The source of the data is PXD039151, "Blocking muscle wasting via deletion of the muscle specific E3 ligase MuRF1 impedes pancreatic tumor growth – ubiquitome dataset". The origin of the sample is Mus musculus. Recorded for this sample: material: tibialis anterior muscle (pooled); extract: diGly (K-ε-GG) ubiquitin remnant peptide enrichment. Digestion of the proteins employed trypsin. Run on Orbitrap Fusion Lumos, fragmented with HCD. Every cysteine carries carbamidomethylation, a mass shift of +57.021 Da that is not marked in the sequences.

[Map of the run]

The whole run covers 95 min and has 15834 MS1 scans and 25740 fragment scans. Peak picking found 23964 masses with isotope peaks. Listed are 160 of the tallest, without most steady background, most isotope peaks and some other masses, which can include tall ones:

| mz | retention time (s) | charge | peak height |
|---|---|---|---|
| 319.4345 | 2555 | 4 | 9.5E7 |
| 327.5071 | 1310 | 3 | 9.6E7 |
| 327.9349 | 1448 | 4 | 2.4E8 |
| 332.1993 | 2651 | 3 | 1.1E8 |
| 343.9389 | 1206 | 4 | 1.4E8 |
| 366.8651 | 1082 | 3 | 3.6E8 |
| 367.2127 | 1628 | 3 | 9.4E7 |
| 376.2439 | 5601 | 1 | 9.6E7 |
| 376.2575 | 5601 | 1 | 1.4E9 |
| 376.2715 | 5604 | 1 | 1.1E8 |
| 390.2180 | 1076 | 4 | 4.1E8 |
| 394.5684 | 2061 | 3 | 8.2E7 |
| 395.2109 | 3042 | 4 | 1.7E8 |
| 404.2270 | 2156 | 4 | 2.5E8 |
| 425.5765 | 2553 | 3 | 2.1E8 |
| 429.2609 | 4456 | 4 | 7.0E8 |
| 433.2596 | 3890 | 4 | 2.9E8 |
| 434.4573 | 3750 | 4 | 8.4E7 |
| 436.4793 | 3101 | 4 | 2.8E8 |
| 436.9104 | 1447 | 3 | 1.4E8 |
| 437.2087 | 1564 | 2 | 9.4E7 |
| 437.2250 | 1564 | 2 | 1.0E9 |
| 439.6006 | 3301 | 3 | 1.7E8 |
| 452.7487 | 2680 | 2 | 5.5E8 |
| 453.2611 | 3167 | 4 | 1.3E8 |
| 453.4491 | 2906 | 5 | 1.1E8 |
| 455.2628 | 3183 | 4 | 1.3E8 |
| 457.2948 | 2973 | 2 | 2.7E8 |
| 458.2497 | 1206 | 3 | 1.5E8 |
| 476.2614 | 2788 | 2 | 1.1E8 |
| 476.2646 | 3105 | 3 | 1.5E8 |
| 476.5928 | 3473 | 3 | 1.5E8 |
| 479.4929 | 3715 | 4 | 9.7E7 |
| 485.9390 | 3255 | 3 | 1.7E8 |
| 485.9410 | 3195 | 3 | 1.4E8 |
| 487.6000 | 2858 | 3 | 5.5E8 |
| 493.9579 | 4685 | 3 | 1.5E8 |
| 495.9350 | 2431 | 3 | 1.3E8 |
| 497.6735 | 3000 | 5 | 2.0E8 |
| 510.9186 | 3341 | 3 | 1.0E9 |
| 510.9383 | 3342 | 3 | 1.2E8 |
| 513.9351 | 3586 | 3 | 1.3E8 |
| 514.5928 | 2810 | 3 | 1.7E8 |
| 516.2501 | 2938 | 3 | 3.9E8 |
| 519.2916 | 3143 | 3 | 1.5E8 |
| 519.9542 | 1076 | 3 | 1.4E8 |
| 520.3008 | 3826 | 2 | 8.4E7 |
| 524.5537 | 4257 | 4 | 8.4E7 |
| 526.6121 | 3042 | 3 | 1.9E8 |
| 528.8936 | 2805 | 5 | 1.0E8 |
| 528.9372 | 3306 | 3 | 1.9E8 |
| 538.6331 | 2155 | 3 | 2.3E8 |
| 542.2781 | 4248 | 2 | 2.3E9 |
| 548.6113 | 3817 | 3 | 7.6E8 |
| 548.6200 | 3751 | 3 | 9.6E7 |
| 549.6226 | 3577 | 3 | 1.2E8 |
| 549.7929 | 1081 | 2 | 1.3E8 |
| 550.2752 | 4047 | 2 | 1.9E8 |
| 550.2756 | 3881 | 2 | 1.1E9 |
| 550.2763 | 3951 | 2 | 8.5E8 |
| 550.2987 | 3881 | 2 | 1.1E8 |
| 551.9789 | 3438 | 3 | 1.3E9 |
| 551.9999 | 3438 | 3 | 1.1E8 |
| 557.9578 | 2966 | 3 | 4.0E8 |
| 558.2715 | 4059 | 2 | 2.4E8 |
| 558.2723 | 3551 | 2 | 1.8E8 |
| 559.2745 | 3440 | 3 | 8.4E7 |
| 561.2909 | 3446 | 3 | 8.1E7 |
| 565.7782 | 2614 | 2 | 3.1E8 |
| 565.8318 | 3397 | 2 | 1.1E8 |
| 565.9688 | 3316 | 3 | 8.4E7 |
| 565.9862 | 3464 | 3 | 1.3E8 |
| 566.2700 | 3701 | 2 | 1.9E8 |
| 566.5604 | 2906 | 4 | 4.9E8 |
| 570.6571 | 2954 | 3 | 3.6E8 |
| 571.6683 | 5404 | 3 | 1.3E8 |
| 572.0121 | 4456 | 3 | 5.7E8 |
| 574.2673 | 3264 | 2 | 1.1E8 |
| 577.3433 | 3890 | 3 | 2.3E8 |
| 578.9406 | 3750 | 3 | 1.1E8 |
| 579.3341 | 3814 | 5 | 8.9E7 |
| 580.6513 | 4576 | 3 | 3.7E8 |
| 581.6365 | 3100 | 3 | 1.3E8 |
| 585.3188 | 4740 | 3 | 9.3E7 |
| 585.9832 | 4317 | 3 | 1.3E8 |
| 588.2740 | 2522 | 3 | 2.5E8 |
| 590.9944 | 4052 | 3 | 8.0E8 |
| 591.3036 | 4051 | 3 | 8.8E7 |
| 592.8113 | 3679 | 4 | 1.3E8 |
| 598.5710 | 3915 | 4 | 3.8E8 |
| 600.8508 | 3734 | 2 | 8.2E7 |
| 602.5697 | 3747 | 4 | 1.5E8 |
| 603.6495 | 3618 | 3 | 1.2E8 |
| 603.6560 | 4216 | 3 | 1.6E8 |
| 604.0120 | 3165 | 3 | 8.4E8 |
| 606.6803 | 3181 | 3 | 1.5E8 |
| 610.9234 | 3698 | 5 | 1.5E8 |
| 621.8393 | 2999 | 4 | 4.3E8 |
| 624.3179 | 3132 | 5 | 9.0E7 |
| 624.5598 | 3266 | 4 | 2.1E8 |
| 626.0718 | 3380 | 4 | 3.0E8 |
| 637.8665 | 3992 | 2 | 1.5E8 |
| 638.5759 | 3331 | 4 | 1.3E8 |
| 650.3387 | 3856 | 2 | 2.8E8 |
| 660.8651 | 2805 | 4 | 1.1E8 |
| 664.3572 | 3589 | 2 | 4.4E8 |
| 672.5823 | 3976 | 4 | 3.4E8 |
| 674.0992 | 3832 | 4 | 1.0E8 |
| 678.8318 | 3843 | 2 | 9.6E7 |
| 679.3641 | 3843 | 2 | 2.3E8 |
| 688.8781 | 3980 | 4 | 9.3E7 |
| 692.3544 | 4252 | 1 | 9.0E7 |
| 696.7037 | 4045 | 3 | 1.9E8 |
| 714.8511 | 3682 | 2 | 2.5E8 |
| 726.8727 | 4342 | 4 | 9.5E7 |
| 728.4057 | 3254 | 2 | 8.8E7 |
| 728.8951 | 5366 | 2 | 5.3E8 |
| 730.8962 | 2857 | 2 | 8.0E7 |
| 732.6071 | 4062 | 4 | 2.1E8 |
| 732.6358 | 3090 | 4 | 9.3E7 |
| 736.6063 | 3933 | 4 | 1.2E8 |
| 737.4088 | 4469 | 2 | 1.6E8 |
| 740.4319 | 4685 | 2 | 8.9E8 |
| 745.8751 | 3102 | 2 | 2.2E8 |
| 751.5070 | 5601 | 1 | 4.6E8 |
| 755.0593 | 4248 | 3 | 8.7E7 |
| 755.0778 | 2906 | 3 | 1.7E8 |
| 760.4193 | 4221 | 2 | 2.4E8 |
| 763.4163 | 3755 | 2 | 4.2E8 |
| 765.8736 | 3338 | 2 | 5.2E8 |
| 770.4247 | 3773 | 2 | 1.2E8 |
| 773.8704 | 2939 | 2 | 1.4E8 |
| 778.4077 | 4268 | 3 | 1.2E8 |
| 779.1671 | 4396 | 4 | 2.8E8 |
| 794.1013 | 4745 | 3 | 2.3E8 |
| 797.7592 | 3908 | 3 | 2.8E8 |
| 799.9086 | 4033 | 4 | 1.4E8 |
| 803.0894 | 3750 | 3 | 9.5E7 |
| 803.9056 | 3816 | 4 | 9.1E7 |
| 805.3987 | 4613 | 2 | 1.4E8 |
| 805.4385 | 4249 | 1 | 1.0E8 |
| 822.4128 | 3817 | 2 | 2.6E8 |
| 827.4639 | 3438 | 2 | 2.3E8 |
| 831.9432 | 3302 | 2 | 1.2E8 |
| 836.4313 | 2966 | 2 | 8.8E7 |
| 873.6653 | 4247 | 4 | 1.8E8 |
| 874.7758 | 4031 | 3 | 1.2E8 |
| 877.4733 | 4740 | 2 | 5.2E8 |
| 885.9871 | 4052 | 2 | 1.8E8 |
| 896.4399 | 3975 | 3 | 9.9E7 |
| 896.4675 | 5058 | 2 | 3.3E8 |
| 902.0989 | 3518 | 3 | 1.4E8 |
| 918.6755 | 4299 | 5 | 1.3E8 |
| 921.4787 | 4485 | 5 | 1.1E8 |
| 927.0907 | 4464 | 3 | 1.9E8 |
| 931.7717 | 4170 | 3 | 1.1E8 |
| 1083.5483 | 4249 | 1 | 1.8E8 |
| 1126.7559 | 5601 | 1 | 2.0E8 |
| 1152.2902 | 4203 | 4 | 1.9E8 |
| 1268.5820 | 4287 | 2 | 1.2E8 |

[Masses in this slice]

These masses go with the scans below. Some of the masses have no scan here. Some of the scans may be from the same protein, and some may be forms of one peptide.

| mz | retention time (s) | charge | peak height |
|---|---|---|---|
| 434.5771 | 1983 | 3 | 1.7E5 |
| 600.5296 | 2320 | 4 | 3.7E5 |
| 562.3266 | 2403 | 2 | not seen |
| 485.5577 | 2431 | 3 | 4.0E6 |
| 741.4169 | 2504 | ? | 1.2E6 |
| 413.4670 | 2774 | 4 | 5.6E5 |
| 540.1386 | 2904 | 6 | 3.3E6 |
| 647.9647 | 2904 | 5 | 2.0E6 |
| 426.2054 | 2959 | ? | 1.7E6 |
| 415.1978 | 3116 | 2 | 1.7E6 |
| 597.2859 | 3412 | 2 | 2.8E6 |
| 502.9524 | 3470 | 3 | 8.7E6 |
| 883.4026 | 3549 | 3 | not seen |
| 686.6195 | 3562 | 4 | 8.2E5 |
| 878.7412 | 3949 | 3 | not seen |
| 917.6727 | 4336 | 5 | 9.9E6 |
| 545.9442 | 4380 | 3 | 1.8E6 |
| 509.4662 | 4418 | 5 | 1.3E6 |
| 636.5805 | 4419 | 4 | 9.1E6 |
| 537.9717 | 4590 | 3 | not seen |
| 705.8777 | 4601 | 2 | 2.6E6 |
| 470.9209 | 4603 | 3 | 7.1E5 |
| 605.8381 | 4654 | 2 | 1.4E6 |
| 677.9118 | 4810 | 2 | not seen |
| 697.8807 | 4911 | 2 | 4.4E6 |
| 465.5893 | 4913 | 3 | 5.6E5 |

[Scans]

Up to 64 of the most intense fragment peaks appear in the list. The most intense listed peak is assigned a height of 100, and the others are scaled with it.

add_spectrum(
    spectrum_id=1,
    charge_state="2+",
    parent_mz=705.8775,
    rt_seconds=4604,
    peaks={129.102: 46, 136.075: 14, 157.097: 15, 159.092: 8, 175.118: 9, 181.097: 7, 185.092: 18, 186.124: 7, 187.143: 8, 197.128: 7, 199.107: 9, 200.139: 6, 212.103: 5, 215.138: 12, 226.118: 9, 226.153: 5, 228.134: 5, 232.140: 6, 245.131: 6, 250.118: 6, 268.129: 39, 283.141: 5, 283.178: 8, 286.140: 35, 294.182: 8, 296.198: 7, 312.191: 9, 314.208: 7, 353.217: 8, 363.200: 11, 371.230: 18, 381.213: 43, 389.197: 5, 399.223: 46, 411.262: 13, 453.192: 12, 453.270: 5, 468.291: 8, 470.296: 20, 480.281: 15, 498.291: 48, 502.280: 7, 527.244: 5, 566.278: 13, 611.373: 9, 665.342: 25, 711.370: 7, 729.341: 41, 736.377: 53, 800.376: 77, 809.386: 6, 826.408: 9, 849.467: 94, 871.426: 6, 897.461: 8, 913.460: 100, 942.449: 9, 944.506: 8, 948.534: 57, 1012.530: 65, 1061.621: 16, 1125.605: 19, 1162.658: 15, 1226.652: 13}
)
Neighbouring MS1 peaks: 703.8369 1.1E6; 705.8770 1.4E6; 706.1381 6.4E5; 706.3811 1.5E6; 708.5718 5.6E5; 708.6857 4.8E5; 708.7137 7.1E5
Likeliest peptide: SPTLVIAYLMM(+15.99)R
Reliability: possible
Other possibilities: SPTLVIAYLM(+15.99)MR, possible
The fragments leave the site open.
Protein: Dual specificity protein phosphatase 3 (Dusp3, Q9D7X3)
Assignments (first sequence):
m/z 136.075: imm. Y
m/z 157.097: a(2)
m/z 175.118: y(1)
m/z 181.097: int. PT-H2O
m/z 185.092: b(2)
m/z 187.143: int. TL-CO
m/z 197.128: int. TL-H2O
m/z 199.107: int. PT
m/z 215.138: int. TL
m/z 245.131: int. LM
m/z 268.129: b(3)-H2O
m/z 286.140: b(3)
m/z 294.182: int. PTL-H2O
m/z 296.198: int. TLV-H2O
m/z 312.191: int. PTL
m/z 314.208: int. TLV
m/z 371.230: a(4)
m/z 381.213: b(4)-H2O
m/z 389.197: y(3)-CH4SO
m/z 399.223: b(4)
m/z 411.262: int. PTLV
m/z 453.192: y(3)
m/z 470.296: a(5)
m/z 480.281: b(5)-H2O
m/z 498.291: b(5)
m/z 502.280: y(4)-CH4SO
m/z 566.278: y(4)
m/z 611.373: b(6)
m/z 665.342: y(5)-CH4SO
m/z 729.341: y(5)
m/z 736.377: y(6)-CH4SO
m/z 800.376: y(6)
m/z 849.467: y(7)-CH4SO
m/z 913.460: y(7)
m/z 948.534: y(8)-CH4SO
m/z 1012.530: y(8)
m/z 1061.621: y(9)-CH4SO
m/z 1125.605: y(9)
m/z 1162.658: y(10)-CH4SO
m/z 1226.652: y(10)

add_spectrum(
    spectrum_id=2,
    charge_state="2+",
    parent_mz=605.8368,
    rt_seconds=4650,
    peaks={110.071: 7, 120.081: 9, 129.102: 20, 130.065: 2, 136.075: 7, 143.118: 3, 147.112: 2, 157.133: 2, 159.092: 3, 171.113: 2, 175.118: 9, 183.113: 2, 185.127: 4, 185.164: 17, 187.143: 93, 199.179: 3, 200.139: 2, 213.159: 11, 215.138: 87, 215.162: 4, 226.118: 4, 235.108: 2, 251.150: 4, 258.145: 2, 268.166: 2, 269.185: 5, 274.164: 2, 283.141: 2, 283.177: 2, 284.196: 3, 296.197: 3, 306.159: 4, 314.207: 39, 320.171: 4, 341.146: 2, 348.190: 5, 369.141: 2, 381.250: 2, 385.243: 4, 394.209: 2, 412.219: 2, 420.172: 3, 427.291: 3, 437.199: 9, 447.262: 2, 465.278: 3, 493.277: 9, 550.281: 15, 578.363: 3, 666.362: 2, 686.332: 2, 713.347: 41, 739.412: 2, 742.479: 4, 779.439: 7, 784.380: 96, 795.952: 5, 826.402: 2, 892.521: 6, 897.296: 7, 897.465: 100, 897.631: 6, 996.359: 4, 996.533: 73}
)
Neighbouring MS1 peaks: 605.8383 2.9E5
Likeliest peptide: TLVIAYLMMR
Reliability: confident
Protein: Dual specificity protein phosphatase 3 (Dusp3, Q9D7X3)
Assignments:
m/z 136.075: imm. Y
m/z 157.133: int. IA-CO
m/z 175.118: y(1)
m/z 185.127: int. IA
m/z 185.164: int. LV-CO
m/z 187.143: a(2)
m/z 213.159: int. LV
m/z 215.138: b(2)
m/z 235.108: int. AY
m/z 284.196: int. VIA
m/z 296.197: b(3)-H2O
m/z 306.159: y(2)
m/z 314.207: b(3)
m/z 348.190: int. IAY
m/z 420.172: y(3)-NH3
m/z 427.291: b(4)
m/z 437.199: y(3)
m/z 550.281: y(4)
m/z 713.347: y(5)
m/z 784.380: y(6)
m/z 897.465: y(7)
m/z 996.533: y(8)

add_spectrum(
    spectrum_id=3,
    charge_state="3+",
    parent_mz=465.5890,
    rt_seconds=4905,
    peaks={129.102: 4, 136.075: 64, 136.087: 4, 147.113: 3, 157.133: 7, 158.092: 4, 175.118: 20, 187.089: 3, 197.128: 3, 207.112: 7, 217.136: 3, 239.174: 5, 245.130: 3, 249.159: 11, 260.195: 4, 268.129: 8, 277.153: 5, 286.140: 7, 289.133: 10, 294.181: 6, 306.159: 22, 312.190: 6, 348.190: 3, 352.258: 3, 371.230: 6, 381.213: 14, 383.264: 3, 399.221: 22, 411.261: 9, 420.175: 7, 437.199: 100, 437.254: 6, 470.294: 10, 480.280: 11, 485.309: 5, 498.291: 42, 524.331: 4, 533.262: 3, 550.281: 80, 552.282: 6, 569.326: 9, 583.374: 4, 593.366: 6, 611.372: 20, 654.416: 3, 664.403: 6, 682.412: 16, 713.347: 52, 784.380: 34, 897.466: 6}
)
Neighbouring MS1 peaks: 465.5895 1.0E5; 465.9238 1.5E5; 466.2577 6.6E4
Relative to scan 2, the neutral mass is about 184.09 Da heavier. Shared peaks include scan 2's y(1), y(2), y(3), y(4), y(5), y(6) and y(7). Moved by the same mass: that scan's b(2) to 399.221 (b(4) here), b(3) to 498.291 (b(5) here), b(4) to 611.372 (b(6) here).
Likeliest peptide: SPTLVIAYLMMR
Reliability: confident
Protein: Dual specificity protein phosphatase 3 (Dusp3, Q9D7X3)
Assignments:
m/z 136.075: imm. Y
m/z 158.092: y(1)-NH3
m/z 175.118: y(1)
m/z 217.136: int. LM-CO
m/z 245.130: int. LM
m/z 249.159: int. YL-CO
m/z 268.129: b(3)-H2O
m/z 277.153: int. YL
m/z 286.140: b(3)
m/z 289.133: y(2)-NH3
m/z 294.181: int. PTL-H2O
m/z 306.159: y(2)
m/z 312.190: int. PTL
m/z 348.190: int. IAY
m/z 371.230: a(4)
m/z 381.213: b(4)-H2O
m/z 399.221: b(4)
m/z 411.261: int. PTLV
m/z 420.175: y(3)-NH3
m/z 437.199: y(3)
m/z 470.294: a(5)
m/z 480.280: b(5)-H2O
m/z 498.291: b(5)
m/z 533.262: y(4)-NH3
m/z 550.281: y(4)
m/z 593.366: b(6)-H2O
m/z 611.372: b(6)
m/z 654.416: a(7)
m/z 664.403: b(7)-H2O
m/z 682.412: b(7)
m/z 713.347: y(5)
m/z 784.380: y(6)
m/z 897.466: y(7)

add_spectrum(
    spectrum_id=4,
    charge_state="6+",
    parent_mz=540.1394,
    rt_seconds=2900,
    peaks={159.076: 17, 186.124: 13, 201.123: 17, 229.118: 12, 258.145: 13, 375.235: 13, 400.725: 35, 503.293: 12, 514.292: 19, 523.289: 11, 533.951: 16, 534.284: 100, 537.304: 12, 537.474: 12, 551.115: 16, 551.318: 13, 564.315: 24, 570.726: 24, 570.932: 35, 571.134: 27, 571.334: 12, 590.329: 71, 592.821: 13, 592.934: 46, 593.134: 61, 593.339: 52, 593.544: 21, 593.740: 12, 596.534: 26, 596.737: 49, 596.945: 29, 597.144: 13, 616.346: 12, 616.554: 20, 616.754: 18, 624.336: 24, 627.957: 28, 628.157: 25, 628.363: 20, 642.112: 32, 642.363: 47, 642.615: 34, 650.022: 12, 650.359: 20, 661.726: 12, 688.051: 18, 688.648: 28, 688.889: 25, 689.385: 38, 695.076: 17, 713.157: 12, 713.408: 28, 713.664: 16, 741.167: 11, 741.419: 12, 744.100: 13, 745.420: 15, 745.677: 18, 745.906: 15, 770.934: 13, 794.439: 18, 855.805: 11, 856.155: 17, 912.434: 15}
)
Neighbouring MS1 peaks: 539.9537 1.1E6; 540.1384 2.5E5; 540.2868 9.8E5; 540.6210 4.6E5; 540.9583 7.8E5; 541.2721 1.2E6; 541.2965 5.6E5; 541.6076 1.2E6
Likeliest peptide: TGVEVGKPTHFTVLTKGAGKAKLDVHFAGAAK
Reliability: probable
Protein: Filamin-C (Flnc, Q8VHX6)
Assignments:
m/z 159.076: b(2)
m/z 201.123: y(2)-NH3
m/z 258.145: b(3)
m/z 400.725: y(8)++
m/z 514.292: y(16)+++
m/z 523.289: b(15)+++
m/z 537.304: precursor-NH3^6
m/z 537.474: precursor-NH3^6 isotope
m/z 564.315: y(6)
m/z 628.363: y(19)+++
m/z 695.076: y(21)+++
m/z 744.100: y(22)+++
m/z 770.934: y(16)++
m/z 855.805: y(25)+++

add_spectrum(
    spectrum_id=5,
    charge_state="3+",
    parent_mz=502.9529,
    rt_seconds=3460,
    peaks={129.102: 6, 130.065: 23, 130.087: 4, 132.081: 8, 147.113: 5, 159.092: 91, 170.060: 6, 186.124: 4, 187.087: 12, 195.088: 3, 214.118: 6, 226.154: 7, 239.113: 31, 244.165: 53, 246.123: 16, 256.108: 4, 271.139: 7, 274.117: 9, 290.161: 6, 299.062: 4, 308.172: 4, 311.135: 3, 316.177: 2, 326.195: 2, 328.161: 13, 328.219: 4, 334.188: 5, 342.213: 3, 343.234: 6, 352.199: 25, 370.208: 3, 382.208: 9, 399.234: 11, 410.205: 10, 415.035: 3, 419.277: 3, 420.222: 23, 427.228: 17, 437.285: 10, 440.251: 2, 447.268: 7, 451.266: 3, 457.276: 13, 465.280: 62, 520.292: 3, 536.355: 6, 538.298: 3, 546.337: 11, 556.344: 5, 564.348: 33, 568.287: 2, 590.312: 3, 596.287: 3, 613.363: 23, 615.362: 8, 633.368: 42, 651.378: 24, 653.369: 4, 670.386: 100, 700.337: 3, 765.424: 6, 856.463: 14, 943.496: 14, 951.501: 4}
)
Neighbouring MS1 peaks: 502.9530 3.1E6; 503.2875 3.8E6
Likeliest peptide: HTIIVSWGGVNVPK
Reliability: confident
Protein: Filamin-C (Flnc, Q8VHX6)
Assignments:
m/z 129.102: y(1)-H2O
m/z 130.087: y(1)-NH3
m/z 147.113: y(1)
m/z 159.092: imm. W
m/z 186.124: int. VN-CO
m/z 214.118: int. VN
m/z 226.154: y(2)-H2O
m/z 239.113: b(2)
m/z 244.165: y(2)
m/z 246.123: int. SW-CO
m/z 256.108: int. SW-H2O
m/z 271.139: int. GVN
m/z 274.117: int. SW
m/z 326.195: b(6)++
m/z 328.161: int. GGVN
m/z 328.219: int. TII
m/z 334.188: b(3)-H2O
m/z 343.234: y(3)
m/z 352.199: b(3)
m/z 370.208: int. GVNV
m/z 420.222: y(8)-NH3++
m/z 437.285: a(4)
m/z 440.251: y(4)-NH3
m/z 447.268: b(4)-H2O
m/z 457.276: y(4)
m/z 465.280: b(4)
m/z 536.355: a(5)
m/z 546.337: b(5)-H2O
m/z 556.344: y(5)
m/z 564.348: b(5)
m/z 613.363: y(6)
m/z 633.368: b(6)-H2O
m/z 651.378: b(6)
m/z 670.386: y(7)
m/z 856.463: y(8)
m/z 943.496: y(9)
m/z 951.501: b(9)

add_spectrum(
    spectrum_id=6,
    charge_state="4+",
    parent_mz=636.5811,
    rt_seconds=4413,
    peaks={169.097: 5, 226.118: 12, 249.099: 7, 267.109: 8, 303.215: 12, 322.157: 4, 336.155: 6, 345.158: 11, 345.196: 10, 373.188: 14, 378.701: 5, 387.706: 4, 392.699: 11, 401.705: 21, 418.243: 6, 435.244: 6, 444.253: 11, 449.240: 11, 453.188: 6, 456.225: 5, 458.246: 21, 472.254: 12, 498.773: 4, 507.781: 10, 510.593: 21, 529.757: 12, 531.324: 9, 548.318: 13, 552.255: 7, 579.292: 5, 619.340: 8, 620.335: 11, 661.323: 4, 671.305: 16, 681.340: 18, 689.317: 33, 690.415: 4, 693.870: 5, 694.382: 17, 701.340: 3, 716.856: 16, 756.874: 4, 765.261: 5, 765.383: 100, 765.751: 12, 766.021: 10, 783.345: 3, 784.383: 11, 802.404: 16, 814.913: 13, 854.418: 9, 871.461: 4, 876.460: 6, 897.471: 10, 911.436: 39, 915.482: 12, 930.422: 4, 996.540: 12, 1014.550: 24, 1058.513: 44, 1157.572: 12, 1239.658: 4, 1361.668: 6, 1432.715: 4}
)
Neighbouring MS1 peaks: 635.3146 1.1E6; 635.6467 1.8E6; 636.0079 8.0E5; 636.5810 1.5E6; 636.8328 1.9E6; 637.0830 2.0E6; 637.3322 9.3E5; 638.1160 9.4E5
Likeliest peptide: EHWVHILVPAGFVFGCYLDRK
Reliability: confident
Protein: NADH dehydrogenase [ubiquinone] 1 beta subcomplex subunit 1 (Ndufb1, P0DN34)
Assignments:
m/z 169.097: int. PA
m/z 226.118: int. PAG
m/z 249.099: b(2)-H2O
m/z 267.109: b(2)
m/z 303.215: y(2)
m/z 336.155: b(5)-H2O++
m/z 345.158: b(5)++
m/z 373.188: int. PAGF
m/z 392.699: b(6)-H2O++
m/z 401.705: b(6)++
m/z 418.243: y(3)
m/z 449.240: b(7)-H2O++
m/z 453.188: b(3)
m/z 456.225: y(7)++
m/z 458.246: b(7)++
m/z 472.254: int. PAGFV
m/z 498.773: b(8)-H2O++
m/z 507.781: b(8)++
m/z 510.593: y(13)+++
m/z 529.757: y(8)++
m/z 531.324: y(4)
m/z 552.255: b(4)
m/z 579.292: y(9)++
m/z 620.335: b(11)++
m/z 661.323: a(5)
m/z 671.305: b(5)-H2O
m/z 681.340: y(11)++
m/z 689.317: b(5)
m/z 693.870: b(12)++
m/z 694.382: y(5)
m/z 716.856: y(12)++
m/z 756.874: y(13)-NH3++
m/z 765.383: y(13)++
m/z 784.383: b(6)-H2O
m/z 802.404: b(6)
m/z 814.913: y(14)++
m/z 854.418: y(6)
m/z 871.461: y(15)++
m/z 897.471: b(7)-H2O
m/z 911.436: y(7)
m/z 915.482: b(7)
m/z 996.540: y(17)++
m/z 1014.550: b(8)
m/z 1058.513: y(8)
m/z 1157.572: y(9)
m/z 1239.658: b(11)
m/z 1361.668: y(11)
m/z 1432.715: y(12)

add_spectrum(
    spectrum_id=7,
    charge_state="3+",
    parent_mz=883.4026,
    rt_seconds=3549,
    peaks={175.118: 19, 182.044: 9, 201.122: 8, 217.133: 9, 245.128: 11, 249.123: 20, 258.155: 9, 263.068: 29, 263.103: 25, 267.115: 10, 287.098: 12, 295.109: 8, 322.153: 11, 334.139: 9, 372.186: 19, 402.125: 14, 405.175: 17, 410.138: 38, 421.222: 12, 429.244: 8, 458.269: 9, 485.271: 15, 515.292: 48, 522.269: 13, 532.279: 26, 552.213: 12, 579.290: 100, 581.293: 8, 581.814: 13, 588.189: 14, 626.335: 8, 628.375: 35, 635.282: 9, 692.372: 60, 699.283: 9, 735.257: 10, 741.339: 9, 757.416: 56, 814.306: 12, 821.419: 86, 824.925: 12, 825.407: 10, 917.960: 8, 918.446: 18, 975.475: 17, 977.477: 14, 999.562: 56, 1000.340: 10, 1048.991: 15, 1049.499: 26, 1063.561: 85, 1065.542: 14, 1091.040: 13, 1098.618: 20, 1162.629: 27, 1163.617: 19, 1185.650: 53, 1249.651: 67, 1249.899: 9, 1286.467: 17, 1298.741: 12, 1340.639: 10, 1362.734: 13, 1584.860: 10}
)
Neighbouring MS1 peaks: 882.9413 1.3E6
Likeliest peptide: AAFDM(+15.99)FDADGGGDISVK(+114.04)ELGTVM(+15.99)R
Reliability: confident
Protein: Troponin C, skeletal muscle (Tnnc2, P20801)
Assignments:
m/z 175.118: y(1)
m/z 201.122: int. IS
m/z 258.155: y(2)-CH4SO
m/z 263.068: int. DM(+15.99)
m/z 263.103: int. FD
m/z 267.115: int. M(+15.99)F-CO
m/z 287.098: int. DGGG
m/z 295.109: int. M(+15.99)F
m/z 322.153: y(2)
m/z 334.139: int. AFD
m/z 372.186: int. K(+114.04)E
m/z 405.175: b(4)
m/z 410.138: int. FDM(+15.99)
m/z 421.222: y(3)
m/z 429.244: int. SVK(+114.04)
m/z 458.269: y(4)-CH4SO
m/z 485.271: int. K(+114.04)EL
m/z 515.292: y(5)-CH4SO
m/z 522.269: y(4)
m/z 532.279: y(8)++
m/z 552.213: b(5)
m/z 579.290: y(5)
m/z 581.814: y(9)++
m/z 628.375: y(6)-CH4SO
m/z 635.282: b(6)-CH4SO
m/z 692.372: y(6)
m/z 699.283: b(6)
m/z 757.416: y(7)-CH4SO
m/z 814.306: b(7)
m/z 821.419: y(7)
m/z 824.925: y(15)++
m/z 917.960: y(17)++
m/z 975.475: y(18)++
m/z 999.562: y(8)-CH4SO
m/z 1048.991: y(19)++
m/z 1049.499: y(19)++ isotope
m/z 1063.561: y(8)
m/z 1098.618: y(9)-CH4SO
m/z 1162.629: y(9)
m/z 1185.650: y(10)-CH4SO
m/z 1249.651: y(10)
m/z 1286.467: b(13)
m/z 1298.741: y(11)-CH4SO
m/z 1362.734: y(11)

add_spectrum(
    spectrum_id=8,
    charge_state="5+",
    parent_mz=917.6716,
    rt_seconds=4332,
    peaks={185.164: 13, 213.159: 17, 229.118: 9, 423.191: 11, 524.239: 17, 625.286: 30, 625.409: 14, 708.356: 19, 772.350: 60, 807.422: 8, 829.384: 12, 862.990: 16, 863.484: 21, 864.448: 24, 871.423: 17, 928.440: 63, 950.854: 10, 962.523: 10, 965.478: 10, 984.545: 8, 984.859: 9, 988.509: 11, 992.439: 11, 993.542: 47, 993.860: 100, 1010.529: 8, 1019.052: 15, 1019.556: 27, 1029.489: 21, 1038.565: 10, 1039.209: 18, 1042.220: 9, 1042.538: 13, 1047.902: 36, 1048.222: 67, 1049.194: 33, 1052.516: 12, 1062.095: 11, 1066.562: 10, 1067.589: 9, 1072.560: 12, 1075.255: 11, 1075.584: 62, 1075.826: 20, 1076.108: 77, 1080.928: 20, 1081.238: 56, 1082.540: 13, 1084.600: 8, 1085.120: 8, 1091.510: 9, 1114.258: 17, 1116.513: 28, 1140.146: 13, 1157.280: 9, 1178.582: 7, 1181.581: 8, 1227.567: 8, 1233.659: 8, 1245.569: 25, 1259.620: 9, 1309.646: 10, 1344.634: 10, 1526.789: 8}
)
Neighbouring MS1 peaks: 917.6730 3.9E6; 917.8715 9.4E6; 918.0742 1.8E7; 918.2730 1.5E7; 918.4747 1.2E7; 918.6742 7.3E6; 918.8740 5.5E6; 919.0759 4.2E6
Likeliest peptide: no reliable match

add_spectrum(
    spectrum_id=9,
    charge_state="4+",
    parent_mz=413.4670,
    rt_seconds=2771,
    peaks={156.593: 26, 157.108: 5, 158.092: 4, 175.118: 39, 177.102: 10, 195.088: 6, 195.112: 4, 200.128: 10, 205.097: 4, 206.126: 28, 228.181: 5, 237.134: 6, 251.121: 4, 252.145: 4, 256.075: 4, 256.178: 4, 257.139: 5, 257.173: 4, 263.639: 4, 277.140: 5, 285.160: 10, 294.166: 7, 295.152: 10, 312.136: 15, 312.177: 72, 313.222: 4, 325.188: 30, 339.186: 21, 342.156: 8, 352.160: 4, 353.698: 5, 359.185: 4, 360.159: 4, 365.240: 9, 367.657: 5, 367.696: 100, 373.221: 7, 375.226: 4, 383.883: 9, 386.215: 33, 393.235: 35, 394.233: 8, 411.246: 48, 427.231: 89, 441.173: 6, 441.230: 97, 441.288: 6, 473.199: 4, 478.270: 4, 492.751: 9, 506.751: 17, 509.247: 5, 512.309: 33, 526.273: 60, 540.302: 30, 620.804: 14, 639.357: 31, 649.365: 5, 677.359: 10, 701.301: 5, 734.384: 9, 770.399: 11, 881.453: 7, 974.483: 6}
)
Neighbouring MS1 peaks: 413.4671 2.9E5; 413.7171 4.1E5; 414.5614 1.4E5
Likeliest peptide: RVHFHGFMLDVHR
Reliability: confident
Protein: AFG1-like ATPase (Afg1l, Q3V384)
Assignments:
m/z 156.593: y(2)++
m/z 157.108: y(1)-H2O
m/z 158.092: y(1)-NH3
m/z 175.118: y(1)
m/z 177.102: int. GF-CO
m/z 195.088: int. HG
m/z 205.097: int. GF
m/z 206.126: y(3)++
m/z 228.181: a(2)
m/z 237.134: int. VH
m/z 256.178: b(2)
m/z 263.639: y(4)++
m/z 294.166: y(2)-H2O
m/z 295.152: y(2)-NH3
m/z 312.177: y(2)
m/z 339.186: b(5)++
m/z 342.156: int. FHG
m/z 352.160: int. DVH
m/z 359.185: b(6)-NH3++
m/z 360.159: int. MLD
m/z 365.240: a(3)
m/z 367.696: b(6)++
m/z 375.226: b(3)-H2O
m/z 393.235: b(3)
m/z 411.246: y(3)
m/z 441.230: b(7)++
m/z 473.199: int. HGFM
m/z 506.751: b(8)++
m/z 509.247: y(4)-NH3
m/z 512.309: a(4)
m/z 526.273: y(4)
m/z 540.302: b(4)
m/z 620.804: b(10)++
m/z 639.357: y(5)
m/z 649.365: a(5)
m/z 677.359: b(5)
m/z 734.384: b(6)
m/z 770.399: y(6)
m/z 881.453: b(7)
m/z 974.483: y(8)

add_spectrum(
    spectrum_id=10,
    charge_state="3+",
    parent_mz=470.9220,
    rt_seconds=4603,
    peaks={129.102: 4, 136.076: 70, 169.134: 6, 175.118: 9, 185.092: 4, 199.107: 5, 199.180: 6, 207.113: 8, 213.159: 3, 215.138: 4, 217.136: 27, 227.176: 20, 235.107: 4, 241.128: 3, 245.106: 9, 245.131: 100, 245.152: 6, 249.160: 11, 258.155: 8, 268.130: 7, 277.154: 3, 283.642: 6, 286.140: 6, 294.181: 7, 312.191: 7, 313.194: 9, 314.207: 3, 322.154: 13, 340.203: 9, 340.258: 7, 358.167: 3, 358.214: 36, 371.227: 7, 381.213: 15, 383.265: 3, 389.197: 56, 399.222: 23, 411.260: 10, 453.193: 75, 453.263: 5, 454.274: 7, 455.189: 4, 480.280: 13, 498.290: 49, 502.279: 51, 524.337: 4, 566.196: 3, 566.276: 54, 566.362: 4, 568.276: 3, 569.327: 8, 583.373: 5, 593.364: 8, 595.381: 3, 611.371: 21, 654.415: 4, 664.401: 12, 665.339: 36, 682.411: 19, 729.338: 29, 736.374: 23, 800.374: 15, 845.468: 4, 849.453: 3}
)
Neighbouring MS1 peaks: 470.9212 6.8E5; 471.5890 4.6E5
Against scan 3, the neutral mass is about 16.00 Da heavier. The peaks in common include that scan's b(3), b(4), b(5), b(6), b(7) and y(1). Shifted by that mass: scan 3's y(2) to 322.154, y(3) to 453.193, y(4) to 566.276, y(5) to 729.338, y(6) to 800.374.
Likeliest peptide: SPTLVIAYLMM(+15.99)R
Reliability: probable
Protein: Dual specificity protein phosphatase 3 (Dusp3, Q9D7X3)
Assignments:
m/z 136.076: imm. Y
m/z 175.118: y(1)
m/z 185.092: b(2)
m/z 199.107: int. PT
m/z 207.113: int. AY-CO
m/z 213.159: int. LV
m/z 215.138: int. TL
m/z 217.136: int. LM-CO
m/z 235.107: int. AY
m/z 245.131: int. LM
m/z 249.160: int. YL-CO
m/z 258.155: y(2)-CH4SO
m/z 268.130: b(3)-H2O
m/z 277.154: int. YL
m/z 283.642: y(4)++
m/z 286.140: b(3)
m/z 294.181: int. PTL-H2O
m/z 312.191: int. PTL
m/z 314.207: int. TLV
m/z 322.154: y(2)
m/z 371.227: a(4)
m/z 381.213: b(4)-H2O
m/z 389.197: y(3)-CH4SO
m/z 399.222: b(4)
m/z 411.260: int. PTLV
m/z 453.193: y(3)
m/z 480.280: b(5)-H2O
m/z 498.290: b(5)
m/z 502.279: y(4)-CH4SO
m/z 566.276: y(4)
m/z 593.364: b(6)-H2O
m/z 595.381: int. PTLVIA
m/z 611.371: b(6)
m/z 654.415: a(7)
m/z 664.401: b(7)-H2O
m/z 665.339: y(5)-CH4SO
m/z 682.411: b(7)
m/z 729.338: y(5)
m/z 736.374: y(6)-CH4SO
m/z 800.374: y(6)
m/z 845.468: b(8)

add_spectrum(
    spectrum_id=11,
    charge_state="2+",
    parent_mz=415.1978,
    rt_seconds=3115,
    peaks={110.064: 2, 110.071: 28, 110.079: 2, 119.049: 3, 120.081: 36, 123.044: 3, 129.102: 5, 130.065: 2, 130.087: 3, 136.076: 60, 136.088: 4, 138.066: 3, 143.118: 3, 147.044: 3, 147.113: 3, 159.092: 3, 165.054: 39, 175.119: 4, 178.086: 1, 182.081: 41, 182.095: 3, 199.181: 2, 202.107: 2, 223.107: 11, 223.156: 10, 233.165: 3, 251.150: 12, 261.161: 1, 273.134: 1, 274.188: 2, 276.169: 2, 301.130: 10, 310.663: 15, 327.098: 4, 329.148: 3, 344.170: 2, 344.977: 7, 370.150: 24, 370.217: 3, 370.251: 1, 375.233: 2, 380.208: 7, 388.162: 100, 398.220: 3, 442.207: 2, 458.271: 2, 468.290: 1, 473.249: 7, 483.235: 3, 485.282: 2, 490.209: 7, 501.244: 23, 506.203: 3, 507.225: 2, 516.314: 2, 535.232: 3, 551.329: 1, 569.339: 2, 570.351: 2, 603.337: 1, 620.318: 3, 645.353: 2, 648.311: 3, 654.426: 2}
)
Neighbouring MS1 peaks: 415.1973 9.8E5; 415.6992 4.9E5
Likeliest peptide: no reliable match

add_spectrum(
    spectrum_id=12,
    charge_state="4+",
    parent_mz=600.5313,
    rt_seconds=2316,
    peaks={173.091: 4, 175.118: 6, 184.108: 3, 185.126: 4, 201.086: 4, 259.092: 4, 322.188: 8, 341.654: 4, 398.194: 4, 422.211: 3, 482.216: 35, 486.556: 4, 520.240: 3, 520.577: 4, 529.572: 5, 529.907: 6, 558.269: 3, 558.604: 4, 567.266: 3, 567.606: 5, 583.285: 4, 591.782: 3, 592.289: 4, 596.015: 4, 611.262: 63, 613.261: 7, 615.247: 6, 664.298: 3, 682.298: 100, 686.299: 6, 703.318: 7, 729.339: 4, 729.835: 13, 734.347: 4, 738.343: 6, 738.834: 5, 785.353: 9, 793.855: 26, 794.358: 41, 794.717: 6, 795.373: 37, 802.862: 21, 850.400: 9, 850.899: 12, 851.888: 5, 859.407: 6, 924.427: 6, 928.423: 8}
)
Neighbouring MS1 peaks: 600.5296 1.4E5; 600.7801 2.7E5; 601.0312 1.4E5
Likeliest peptide: QMKEDAK(+114.04)GKSEEELAECFR
Reliability: possible
Other possibilities: QMKEDAKGK(+114.04)SEEELAECFR, unlikely
The fragments leave the site open.
Protein: Troponin C, skeletal muscle (Tnnc2, P20801)
Assignments (first sequence):
m/z 173.091: int. AE-CO
m/z 175.118: y(1)
m/z 201.086: int. AE
m/z 259.092: int. EE
m/z 322.188: y(2)
m/z 341.654: y(5)++
m/z 398.194: y(6)++
m/z 482.216: y(3)
m/z 611.262: y(4)
m/z 615.247: b(5)-NH3
m/z 664.298: y(5)-H2O
m/z 682.298: y(5)
m/z 703.318: b(6)
m/z 729.339: b(12)-H2O++
m/z 729.835: b(12)-NH3++
m/z 738.343: b(12)++
m/z 793.855: b(13)-H2O++
m/z 794.358: b(13)-NH3++
m/z 795.373: y(6)
m/z 802.862: b(13)++
m/z 850.400: b(14)-H2O++
m/z 850.899: b(14)-NH3++
m/z 859.407: b(14)++
m/z 924.427: y(7)
m/z 928.423: b(7)-NH3

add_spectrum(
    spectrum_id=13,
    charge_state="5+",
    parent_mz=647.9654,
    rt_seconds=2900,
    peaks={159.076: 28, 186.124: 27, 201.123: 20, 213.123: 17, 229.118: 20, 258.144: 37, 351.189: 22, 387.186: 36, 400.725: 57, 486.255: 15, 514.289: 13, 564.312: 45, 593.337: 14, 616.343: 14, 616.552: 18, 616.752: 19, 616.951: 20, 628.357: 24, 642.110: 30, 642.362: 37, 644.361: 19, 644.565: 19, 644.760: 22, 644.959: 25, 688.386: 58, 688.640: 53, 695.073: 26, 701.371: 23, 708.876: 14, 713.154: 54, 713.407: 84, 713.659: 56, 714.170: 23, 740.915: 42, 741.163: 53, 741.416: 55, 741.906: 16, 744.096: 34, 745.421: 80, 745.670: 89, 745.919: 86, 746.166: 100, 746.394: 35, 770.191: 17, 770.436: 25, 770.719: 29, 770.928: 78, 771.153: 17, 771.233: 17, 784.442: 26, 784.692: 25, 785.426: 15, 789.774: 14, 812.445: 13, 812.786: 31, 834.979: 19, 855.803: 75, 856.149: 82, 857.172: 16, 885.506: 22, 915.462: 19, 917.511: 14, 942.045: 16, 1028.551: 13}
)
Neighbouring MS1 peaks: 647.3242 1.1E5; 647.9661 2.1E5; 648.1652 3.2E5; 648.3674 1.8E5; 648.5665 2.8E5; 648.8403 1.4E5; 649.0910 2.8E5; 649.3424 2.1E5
The same neutral mass as scan 4, at another charge and at about the same time. Shared peaks include scan 4's y(6), y(8)++, y(16)++, y(16)+++, y(19)+++, y(21)+++, y(22)+++ and y(25)+++.
Likeliest peptide: TGVEVGKPTHFTVLTKGAGKAKLDVHFAGAAK
Reliability: confident
Protein: Filamin-C (Flnc, Q8VHX6)
Assignments:
m/z 159.076: b(2)
m/z 201.123: y(2)-NH3
m/z 258.144: b(3)
m/z 351.189: y(7)++
m/z 387.186: b(4)
m/z 400.725: y(8)++
m/z 486.255: b(5)
m/z 514.289: y(16)+++
m/z 564.312: y(6)
m/z 628.357: y(19)+++
m/z 644.361: precursor-H2O^5
m/z 644.565: precursor-NH3^5
m/z 644.760: precursor-NH3^5 isotope
m/z 644.959: precursor-NH3^5 2nd isotope
m/z 695.073: y(21)+++
m/z 701.371: y(7)
m/z 744.096: y(22)+++
m/z 770.928: y(16)++
m/z 784.442: b(15)++
m/z 789.774: y(23)+++
m/z 812.786: b(24)+++
m/z 834.979: y(17)++
m/z 855.803: y(25)+++
m/z 885.506: y(18)++
m/z 915.462: y(9)
m/z 917.511: y(27)+++
m/z 942.045: y(19)++
m/z 1028.551: y(10)

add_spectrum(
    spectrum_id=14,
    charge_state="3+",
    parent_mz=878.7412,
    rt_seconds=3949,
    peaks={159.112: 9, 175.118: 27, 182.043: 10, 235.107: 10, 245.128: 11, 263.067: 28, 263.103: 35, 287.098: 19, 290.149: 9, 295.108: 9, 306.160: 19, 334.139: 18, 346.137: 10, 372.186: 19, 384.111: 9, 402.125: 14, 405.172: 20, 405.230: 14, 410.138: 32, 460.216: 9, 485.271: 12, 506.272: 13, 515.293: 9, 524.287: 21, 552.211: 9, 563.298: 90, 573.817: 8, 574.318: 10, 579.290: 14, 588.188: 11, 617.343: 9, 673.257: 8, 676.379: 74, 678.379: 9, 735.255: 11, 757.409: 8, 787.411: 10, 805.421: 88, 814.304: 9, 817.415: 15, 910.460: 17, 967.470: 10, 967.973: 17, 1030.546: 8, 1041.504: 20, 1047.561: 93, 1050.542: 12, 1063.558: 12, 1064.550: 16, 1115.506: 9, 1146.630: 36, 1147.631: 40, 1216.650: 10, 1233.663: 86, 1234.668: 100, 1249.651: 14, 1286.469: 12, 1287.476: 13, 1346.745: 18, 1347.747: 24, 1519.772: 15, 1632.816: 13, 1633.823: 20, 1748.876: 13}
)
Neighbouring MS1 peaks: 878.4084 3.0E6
Likeliest peptide: AAFDM(+15.99)FDADGGGDISVK(+114.04)ELGTVMR picked at isotope +2
Reliability: confident
Protein: Troponin C, skeletal muscle (Tnnc2, P20801)
Assignments:
m/z 175.118: y(1)
m/z 235.107: int. FD-CO
m/z 245.128: y(4)-NH3++
m/z 263.067: int. DM(+15.99)
m/z 263.103: int. FD
m/z 287.098: int. DGGG
m/z 290.149: b(3)
m/z 306.160: y(2)
m/z 334.139: int. AFD
m/z 372.186: int. K(+114.04)E
m/z 405.172: b(4)
m/z 405.230: y(3)
m/z 410.138: int. FDM(+15.99)
m/z 485.271: int. K(+114.04)EL
m/z 506.272: y(4)
m/z 524.287: y(8)++
m/z 552.211: b(5)
m/z 563.298: y(5)
m/z 573.817: y(9)++
m/z 574.318: y(9)++ isotope
m/z 617.343: y(10)++
m/z 676.379: y(6)
m/z 787.411: y(7)-H2O
m/z 805.421: y(7)
m/z 814.304: b(7)
m/z 967.470: y(18)++
m/z 967.973: y(18)++ isotope
m/z 1030.546: y(8)-NH3
m/z 1047.561: y(8)
m/z 1146.630: y(9)
m/z 1147.631: y(9) isotope
m/z 1216.650: y(10)-NH3
m/z 1233.663: y(10)
m/z 1234.668: y(10) isotope
m/z 1286.469: b(13)
m/z 1287.476: b(13) isotope
m/z 1346.745: y(11)
m/z 1347.747: y(11) isotope
m/z 1632.816: y(15)
m/z 1633.823: y(15) isotope

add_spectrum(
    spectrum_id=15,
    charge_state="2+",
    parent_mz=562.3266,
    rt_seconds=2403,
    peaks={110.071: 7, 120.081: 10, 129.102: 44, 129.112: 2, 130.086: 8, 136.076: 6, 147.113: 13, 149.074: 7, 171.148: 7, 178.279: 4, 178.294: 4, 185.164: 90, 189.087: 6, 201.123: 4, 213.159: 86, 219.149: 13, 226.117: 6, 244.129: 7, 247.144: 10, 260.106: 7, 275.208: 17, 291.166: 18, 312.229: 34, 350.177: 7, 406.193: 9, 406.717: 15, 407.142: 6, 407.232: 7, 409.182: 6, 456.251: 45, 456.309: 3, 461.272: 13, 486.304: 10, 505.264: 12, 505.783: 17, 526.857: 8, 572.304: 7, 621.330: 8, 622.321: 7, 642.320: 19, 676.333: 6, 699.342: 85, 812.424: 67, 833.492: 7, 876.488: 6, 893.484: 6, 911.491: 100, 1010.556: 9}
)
Likeliest peptide: VLVLHGGVSDK
Reliability: probable
Protein: Serine/threonine-protein phosphatase with EF-hands 2 (Ppef2, O35385)
Assignments:
m/z 110.071: imm. H
m/z 129.102: y(1)-H2O
m/z 130.086: y(1)-NH3
m/z 147.113: y(1)
m/z 185.164: a(2)
m/z 213.159: b(2)
m/z 244.129: y(2)-H2O
m/z 312.229: b(3)
m/z 350.177: y(7)++
m/z 406.717: y(8)++
m/z 456.251: y(9)++
m/z 505.264: y(5)
m/z 699.342: y(7)
m/z 812.424: y(8)
m/z 893.484: y(9)-H2O
m/z 911.491: y(9)

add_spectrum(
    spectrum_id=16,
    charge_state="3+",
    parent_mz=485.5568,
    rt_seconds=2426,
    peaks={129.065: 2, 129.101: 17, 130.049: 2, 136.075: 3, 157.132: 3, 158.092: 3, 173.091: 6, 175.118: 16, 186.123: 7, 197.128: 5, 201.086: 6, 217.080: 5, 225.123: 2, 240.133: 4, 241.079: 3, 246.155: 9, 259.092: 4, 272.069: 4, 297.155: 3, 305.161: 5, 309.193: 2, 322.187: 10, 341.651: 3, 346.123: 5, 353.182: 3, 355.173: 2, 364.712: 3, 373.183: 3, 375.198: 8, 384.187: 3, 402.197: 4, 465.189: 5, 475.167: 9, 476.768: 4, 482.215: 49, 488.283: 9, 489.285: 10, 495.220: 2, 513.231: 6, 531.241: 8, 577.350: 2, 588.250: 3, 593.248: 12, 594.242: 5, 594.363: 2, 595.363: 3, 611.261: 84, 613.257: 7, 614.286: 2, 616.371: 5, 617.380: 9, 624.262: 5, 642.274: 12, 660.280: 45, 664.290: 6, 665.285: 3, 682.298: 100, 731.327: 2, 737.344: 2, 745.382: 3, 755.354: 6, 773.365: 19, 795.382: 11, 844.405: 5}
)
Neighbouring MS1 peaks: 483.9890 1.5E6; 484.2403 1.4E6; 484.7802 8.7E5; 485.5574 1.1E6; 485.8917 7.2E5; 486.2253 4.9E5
Likeliest peptide: GKSEEELAECFR
Reliability: confident
Protein: Troponin C, skeletal muscle (Tnnc2, P20801)
Assignments:
m/z 158.092: y(1)-NH3
m/z 173.091: int. AE-CO
m/z 175.118: y(1)
m/z 186.123: b(2)
m/z 201.086: int. AE
m/z 217.080: int. SE
m/z 241.079: int. EE-H2O
m/z 259.092: int. EE
m/z 305.161: y(2)-NH3
m/z 322.187: y(2)
m/z 341.651: y(5)++
m/z 346.123: int. SEE
m/z 384.187: b(4)-H2O
m/z 402.197: b(4)
m/z 465.189: y(3)-NH3
m/z 475.167: int. SEEE
m/z 482.215: y(3)
m/z 513.231: b(5)-H2O
m/z 531.241: b(5)
m/z 593.248: y(4)-H2O
m/z 611.261: y(4)
m/z 642.274: b(6)-H2O
m/z 660.280: b(6)
m/z 664.290: y(5)-H2O
m/z 682.298: y(5)
m/z 755.354: b(7)-H2O
m/z 773.365: b(7)
m/z 795.382: y(6)
m/z 844.405: b(8)

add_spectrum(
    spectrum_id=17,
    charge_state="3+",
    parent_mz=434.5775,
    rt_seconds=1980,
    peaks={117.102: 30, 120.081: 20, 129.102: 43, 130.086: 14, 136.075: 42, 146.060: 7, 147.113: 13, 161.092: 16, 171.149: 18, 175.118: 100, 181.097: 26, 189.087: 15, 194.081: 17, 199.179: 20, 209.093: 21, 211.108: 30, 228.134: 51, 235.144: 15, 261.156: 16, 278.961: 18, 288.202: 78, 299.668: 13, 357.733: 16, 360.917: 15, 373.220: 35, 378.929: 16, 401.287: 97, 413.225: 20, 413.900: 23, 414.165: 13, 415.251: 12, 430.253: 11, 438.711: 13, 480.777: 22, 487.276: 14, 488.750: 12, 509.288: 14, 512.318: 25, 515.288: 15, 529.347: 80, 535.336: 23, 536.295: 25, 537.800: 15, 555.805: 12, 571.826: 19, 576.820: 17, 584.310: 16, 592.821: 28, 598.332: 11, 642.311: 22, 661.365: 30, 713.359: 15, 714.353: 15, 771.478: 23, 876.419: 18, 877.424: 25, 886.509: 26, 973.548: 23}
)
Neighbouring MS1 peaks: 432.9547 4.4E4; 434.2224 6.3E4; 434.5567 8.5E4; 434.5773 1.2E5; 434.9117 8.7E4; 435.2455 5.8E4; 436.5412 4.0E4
Likeliest peptide: VQTSDK(+114.04)QLLR
Reliability: confident
Protein: Isoform 2 of PDZ and LIM domain protein 7 (Pdlim7, Q3TJD7-2)
Assignments:
m/z 161.092: int. TS-CO
m/z 175.118: y(1)
m/z 189.087: int. TS
m/z 211.108: b(2)-NH3
m/z 228.134: b(2)
m/z 288.202: y(2)
m/z 401.287: y(3)
m/z 487.276: y(7)++
m/z 512.318: y(4)-NH3
m/z 529.347: y(4)
m/z 537.800: y(8)++
m/z 592.821: y(9)-H2O++
m/z 771.478: y(5)
m/z 886.509: y(6)
m/z 973.548: y(7)

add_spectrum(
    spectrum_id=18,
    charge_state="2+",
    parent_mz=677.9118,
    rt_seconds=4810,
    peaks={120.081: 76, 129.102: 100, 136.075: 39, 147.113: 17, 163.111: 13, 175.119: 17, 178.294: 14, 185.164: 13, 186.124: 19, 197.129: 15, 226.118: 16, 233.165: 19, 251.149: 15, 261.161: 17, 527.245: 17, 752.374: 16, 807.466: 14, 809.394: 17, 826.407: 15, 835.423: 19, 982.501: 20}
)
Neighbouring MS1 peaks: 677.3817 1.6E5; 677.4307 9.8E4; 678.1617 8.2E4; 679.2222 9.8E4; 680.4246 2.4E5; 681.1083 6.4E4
Likeliest peptide: no peptide assigned

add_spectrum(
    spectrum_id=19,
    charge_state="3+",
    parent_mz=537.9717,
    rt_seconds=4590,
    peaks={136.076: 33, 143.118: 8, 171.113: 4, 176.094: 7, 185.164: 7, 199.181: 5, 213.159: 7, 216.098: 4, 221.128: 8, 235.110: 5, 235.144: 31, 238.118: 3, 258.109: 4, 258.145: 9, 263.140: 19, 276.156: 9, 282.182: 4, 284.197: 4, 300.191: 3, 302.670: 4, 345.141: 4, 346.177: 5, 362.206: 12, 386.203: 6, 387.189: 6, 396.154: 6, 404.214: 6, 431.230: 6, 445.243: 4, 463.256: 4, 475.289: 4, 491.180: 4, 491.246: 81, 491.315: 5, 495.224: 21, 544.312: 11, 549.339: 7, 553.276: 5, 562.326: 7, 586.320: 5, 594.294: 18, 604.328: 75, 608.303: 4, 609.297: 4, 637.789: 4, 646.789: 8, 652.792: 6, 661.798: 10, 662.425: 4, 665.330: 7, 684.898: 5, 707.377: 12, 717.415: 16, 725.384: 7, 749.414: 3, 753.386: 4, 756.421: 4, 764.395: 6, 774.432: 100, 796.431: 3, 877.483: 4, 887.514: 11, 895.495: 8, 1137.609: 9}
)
Likeliest peptide: YVVLSYLGLLSQEK
Reliability: confident
Protein: Bcl-2-like protein 13 (Bcl2l13, P59017)
Assignments:
m/z 136.076: imm. Y
m/z 143.118: int. LG-CO
m/z 171.113: int. LG
m/z 185.164: int. VL-CO
m/z 213.159: int. VL
m/z 216.098: int. SQ
m/z 235.144: a(2)
m/z 258.109: int. QE
m/z 258.145: y(2)-H2O
m/z 263.140: b(2)
m/z 276.156: y(2)
m/z 282.182: int. VLS-H2O
m/z 284.197: int. LGL
m/z 300.191: int. VLS
m/z 302.670: y(5)++
m/z 345.141: int. SQE
m/z 362.206: b(3)
m/z 386.203: y(3)-H2O
m/z 387.189: y(3)-NH3
m/z 404.214: y(3)
m/z 463.256: int. VLSY
m/z 475.289: b(4)
m/z 491.246: y(4)
m/z 544.312: b(5)-H2O
m/z 562.326: b(5)
m/z 586.320: y(5)-H2O
m/z 604.328: y(5)
m/z 707.377: b(6)-H2O
m/z 717.415: y(6)
m/z 725.384: b(6)
m/z 756.421: y(7)-H2O
m/z 774.432: y(7)
m/z 877.483: b(8)-H2O
m/z 887.514: y(8)
m/z 895.495: b(8)
m/z 1137.609: y(10)

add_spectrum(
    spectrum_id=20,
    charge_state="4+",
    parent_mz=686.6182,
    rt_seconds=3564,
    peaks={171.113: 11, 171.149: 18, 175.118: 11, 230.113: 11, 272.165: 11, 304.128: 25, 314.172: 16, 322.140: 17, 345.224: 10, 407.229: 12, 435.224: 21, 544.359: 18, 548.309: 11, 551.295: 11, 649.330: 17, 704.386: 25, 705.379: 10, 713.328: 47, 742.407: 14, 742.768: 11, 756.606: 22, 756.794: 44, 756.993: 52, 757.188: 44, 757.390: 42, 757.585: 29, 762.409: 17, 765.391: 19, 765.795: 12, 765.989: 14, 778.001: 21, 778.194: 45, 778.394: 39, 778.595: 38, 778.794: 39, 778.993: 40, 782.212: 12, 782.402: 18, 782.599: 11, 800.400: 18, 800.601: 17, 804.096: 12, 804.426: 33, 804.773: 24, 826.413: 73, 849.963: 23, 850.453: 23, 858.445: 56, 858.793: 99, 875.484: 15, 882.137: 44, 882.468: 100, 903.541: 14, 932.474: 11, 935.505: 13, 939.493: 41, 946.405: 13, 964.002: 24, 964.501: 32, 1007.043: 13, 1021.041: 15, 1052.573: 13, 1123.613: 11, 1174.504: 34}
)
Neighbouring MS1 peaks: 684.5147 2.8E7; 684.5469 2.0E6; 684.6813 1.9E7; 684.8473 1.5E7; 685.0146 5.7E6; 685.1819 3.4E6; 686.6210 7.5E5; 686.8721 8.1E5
Likeliest peptide: VAYWRQAGLSYIRFSQICAKAVR
Reliability: confident
Protein: ATP synthase F(1) complex subunit epsilon, mitochondrial (Atp5f1e, P56382)
Assignments:
m/z 171.113: b(2)
m/z 175.118: y(1)
m/z 345.224: y(3)
m/z 544.359: y(5)
m/z 704.386: y(6)
m/z 804.096: y(20)+++
m/z 804.426: b(6)
m/z 849.963: y(14)++
m/z 858.445: y(21)+++
m/z 882.137: y(22)+++
m/z 882.468: y(22)+++ isotope
m/z 932.474: b(8)
m/z 964.002: b(16)++
m/z 964.501: b(16)++ isotope
Probably mixed in: YSALIIGM(+15.99)AYGAK [z=2] - b(3) 322.140, b(4) 435.224, b(5) 548.309, y(7) 713.328, y(8) 826.413, y(9) 939.493, y(11) 1123.613

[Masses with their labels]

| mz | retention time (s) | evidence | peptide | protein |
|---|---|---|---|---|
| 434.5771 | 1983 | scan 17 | VQTSDK(+114.04)QLLR | Pdlim7 |
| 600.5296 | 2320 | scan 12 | QMKEDAK(+114.04)GKSEEELAECFR (site uncertain) | Tnnc2 |
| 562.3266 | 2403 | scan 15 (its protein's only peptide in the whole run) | VLVLHGGVSDK | Ppef2 (rests on one peptide) |
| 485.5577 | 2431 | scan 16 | GKSEEELAECFR | Tnnc2 |
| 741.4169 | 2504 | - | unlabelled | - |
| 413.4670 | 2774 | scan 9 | RVHFHGFMLDVHR | Afg1l |
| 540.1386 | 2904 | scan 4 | TGVEVGKPTHFTVLTKGAGKAKLDVHFAGAAK | Flnc |
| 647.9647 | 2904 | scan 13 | TGVEVGKPTHFTVLTKGAGKAKLDVHFAGAAK | Flnc |
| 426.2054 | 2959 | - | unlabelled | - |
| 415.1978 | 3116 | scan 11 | unlabelled | - |
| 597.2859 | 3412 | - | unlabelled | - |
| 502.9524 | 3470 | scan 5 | HTIIVSWGGVNVPK | Flnc |
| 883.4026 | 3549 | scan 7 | AAFDM(+15.99)FDADGGGDISVK(+114.04)ELGTVM(+15.99)R | Tnnc2 |
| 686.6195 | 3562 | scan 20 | VAYWRQAGLSYIRFSQICAKAVR | Atp5f1e |
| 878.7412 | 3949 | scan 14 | AAFDM(+15.99)FDADGGGDISVK(+114.04)ELGTVMR picked at isotope +2 | Tnnc2 |
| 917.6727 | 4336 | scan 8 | unlabelled | - |
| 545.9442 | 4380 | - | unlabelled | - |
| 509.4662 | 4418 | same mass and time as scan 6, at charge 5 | EHWVHILVPAGFVFGCYLDRK | Ndufb1 |
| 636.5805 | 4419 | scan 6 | EHWVHILVPAGFVFGCYLDRK | Ndufb1 |
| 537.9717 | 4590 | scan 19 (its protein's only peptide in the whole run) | YVVLSYLGLLSQEK | Bcl2l13 (rests on one peptide) |
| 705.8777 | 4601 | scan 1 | SPTLVIAYLMM(+15.99)R (site uncertain) | Dusp3 |
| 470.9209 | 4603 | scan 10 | SPTLVIAYLMM(+15.99)R | Dusp3 |
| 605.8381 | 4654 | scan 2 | TLVIAYLMMR | Dusp3 |
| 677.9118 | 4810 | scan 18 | unlabelled | - |
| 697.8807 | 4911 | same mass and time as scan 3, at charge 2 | SPTLVIAYLMMR | Dusp3 |
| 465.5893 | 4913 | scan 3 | SPTLVIAYLMMR | Dusp3 |

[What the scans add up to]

- Scans 1, 2, 3 and 10: 2 peptides of Dual specificity protein phosphatase 3 (Dusp3, Q9D7X3). These scans cover residues 131-142 of its 185 residues.
- Scans 4, 5 and 13: 2 peptides of Filamin-C (Flnc, Q8VHX6). These scans cover residues 739-752 and 881-912 of its 2726 residues.
- Scans 7, 12, 14 and 16: 3 peptides of Troponin C, skeletal muscle (Tnnc2, P20801). These scans cover residues 22-45 and 83-101 of its 160 residues.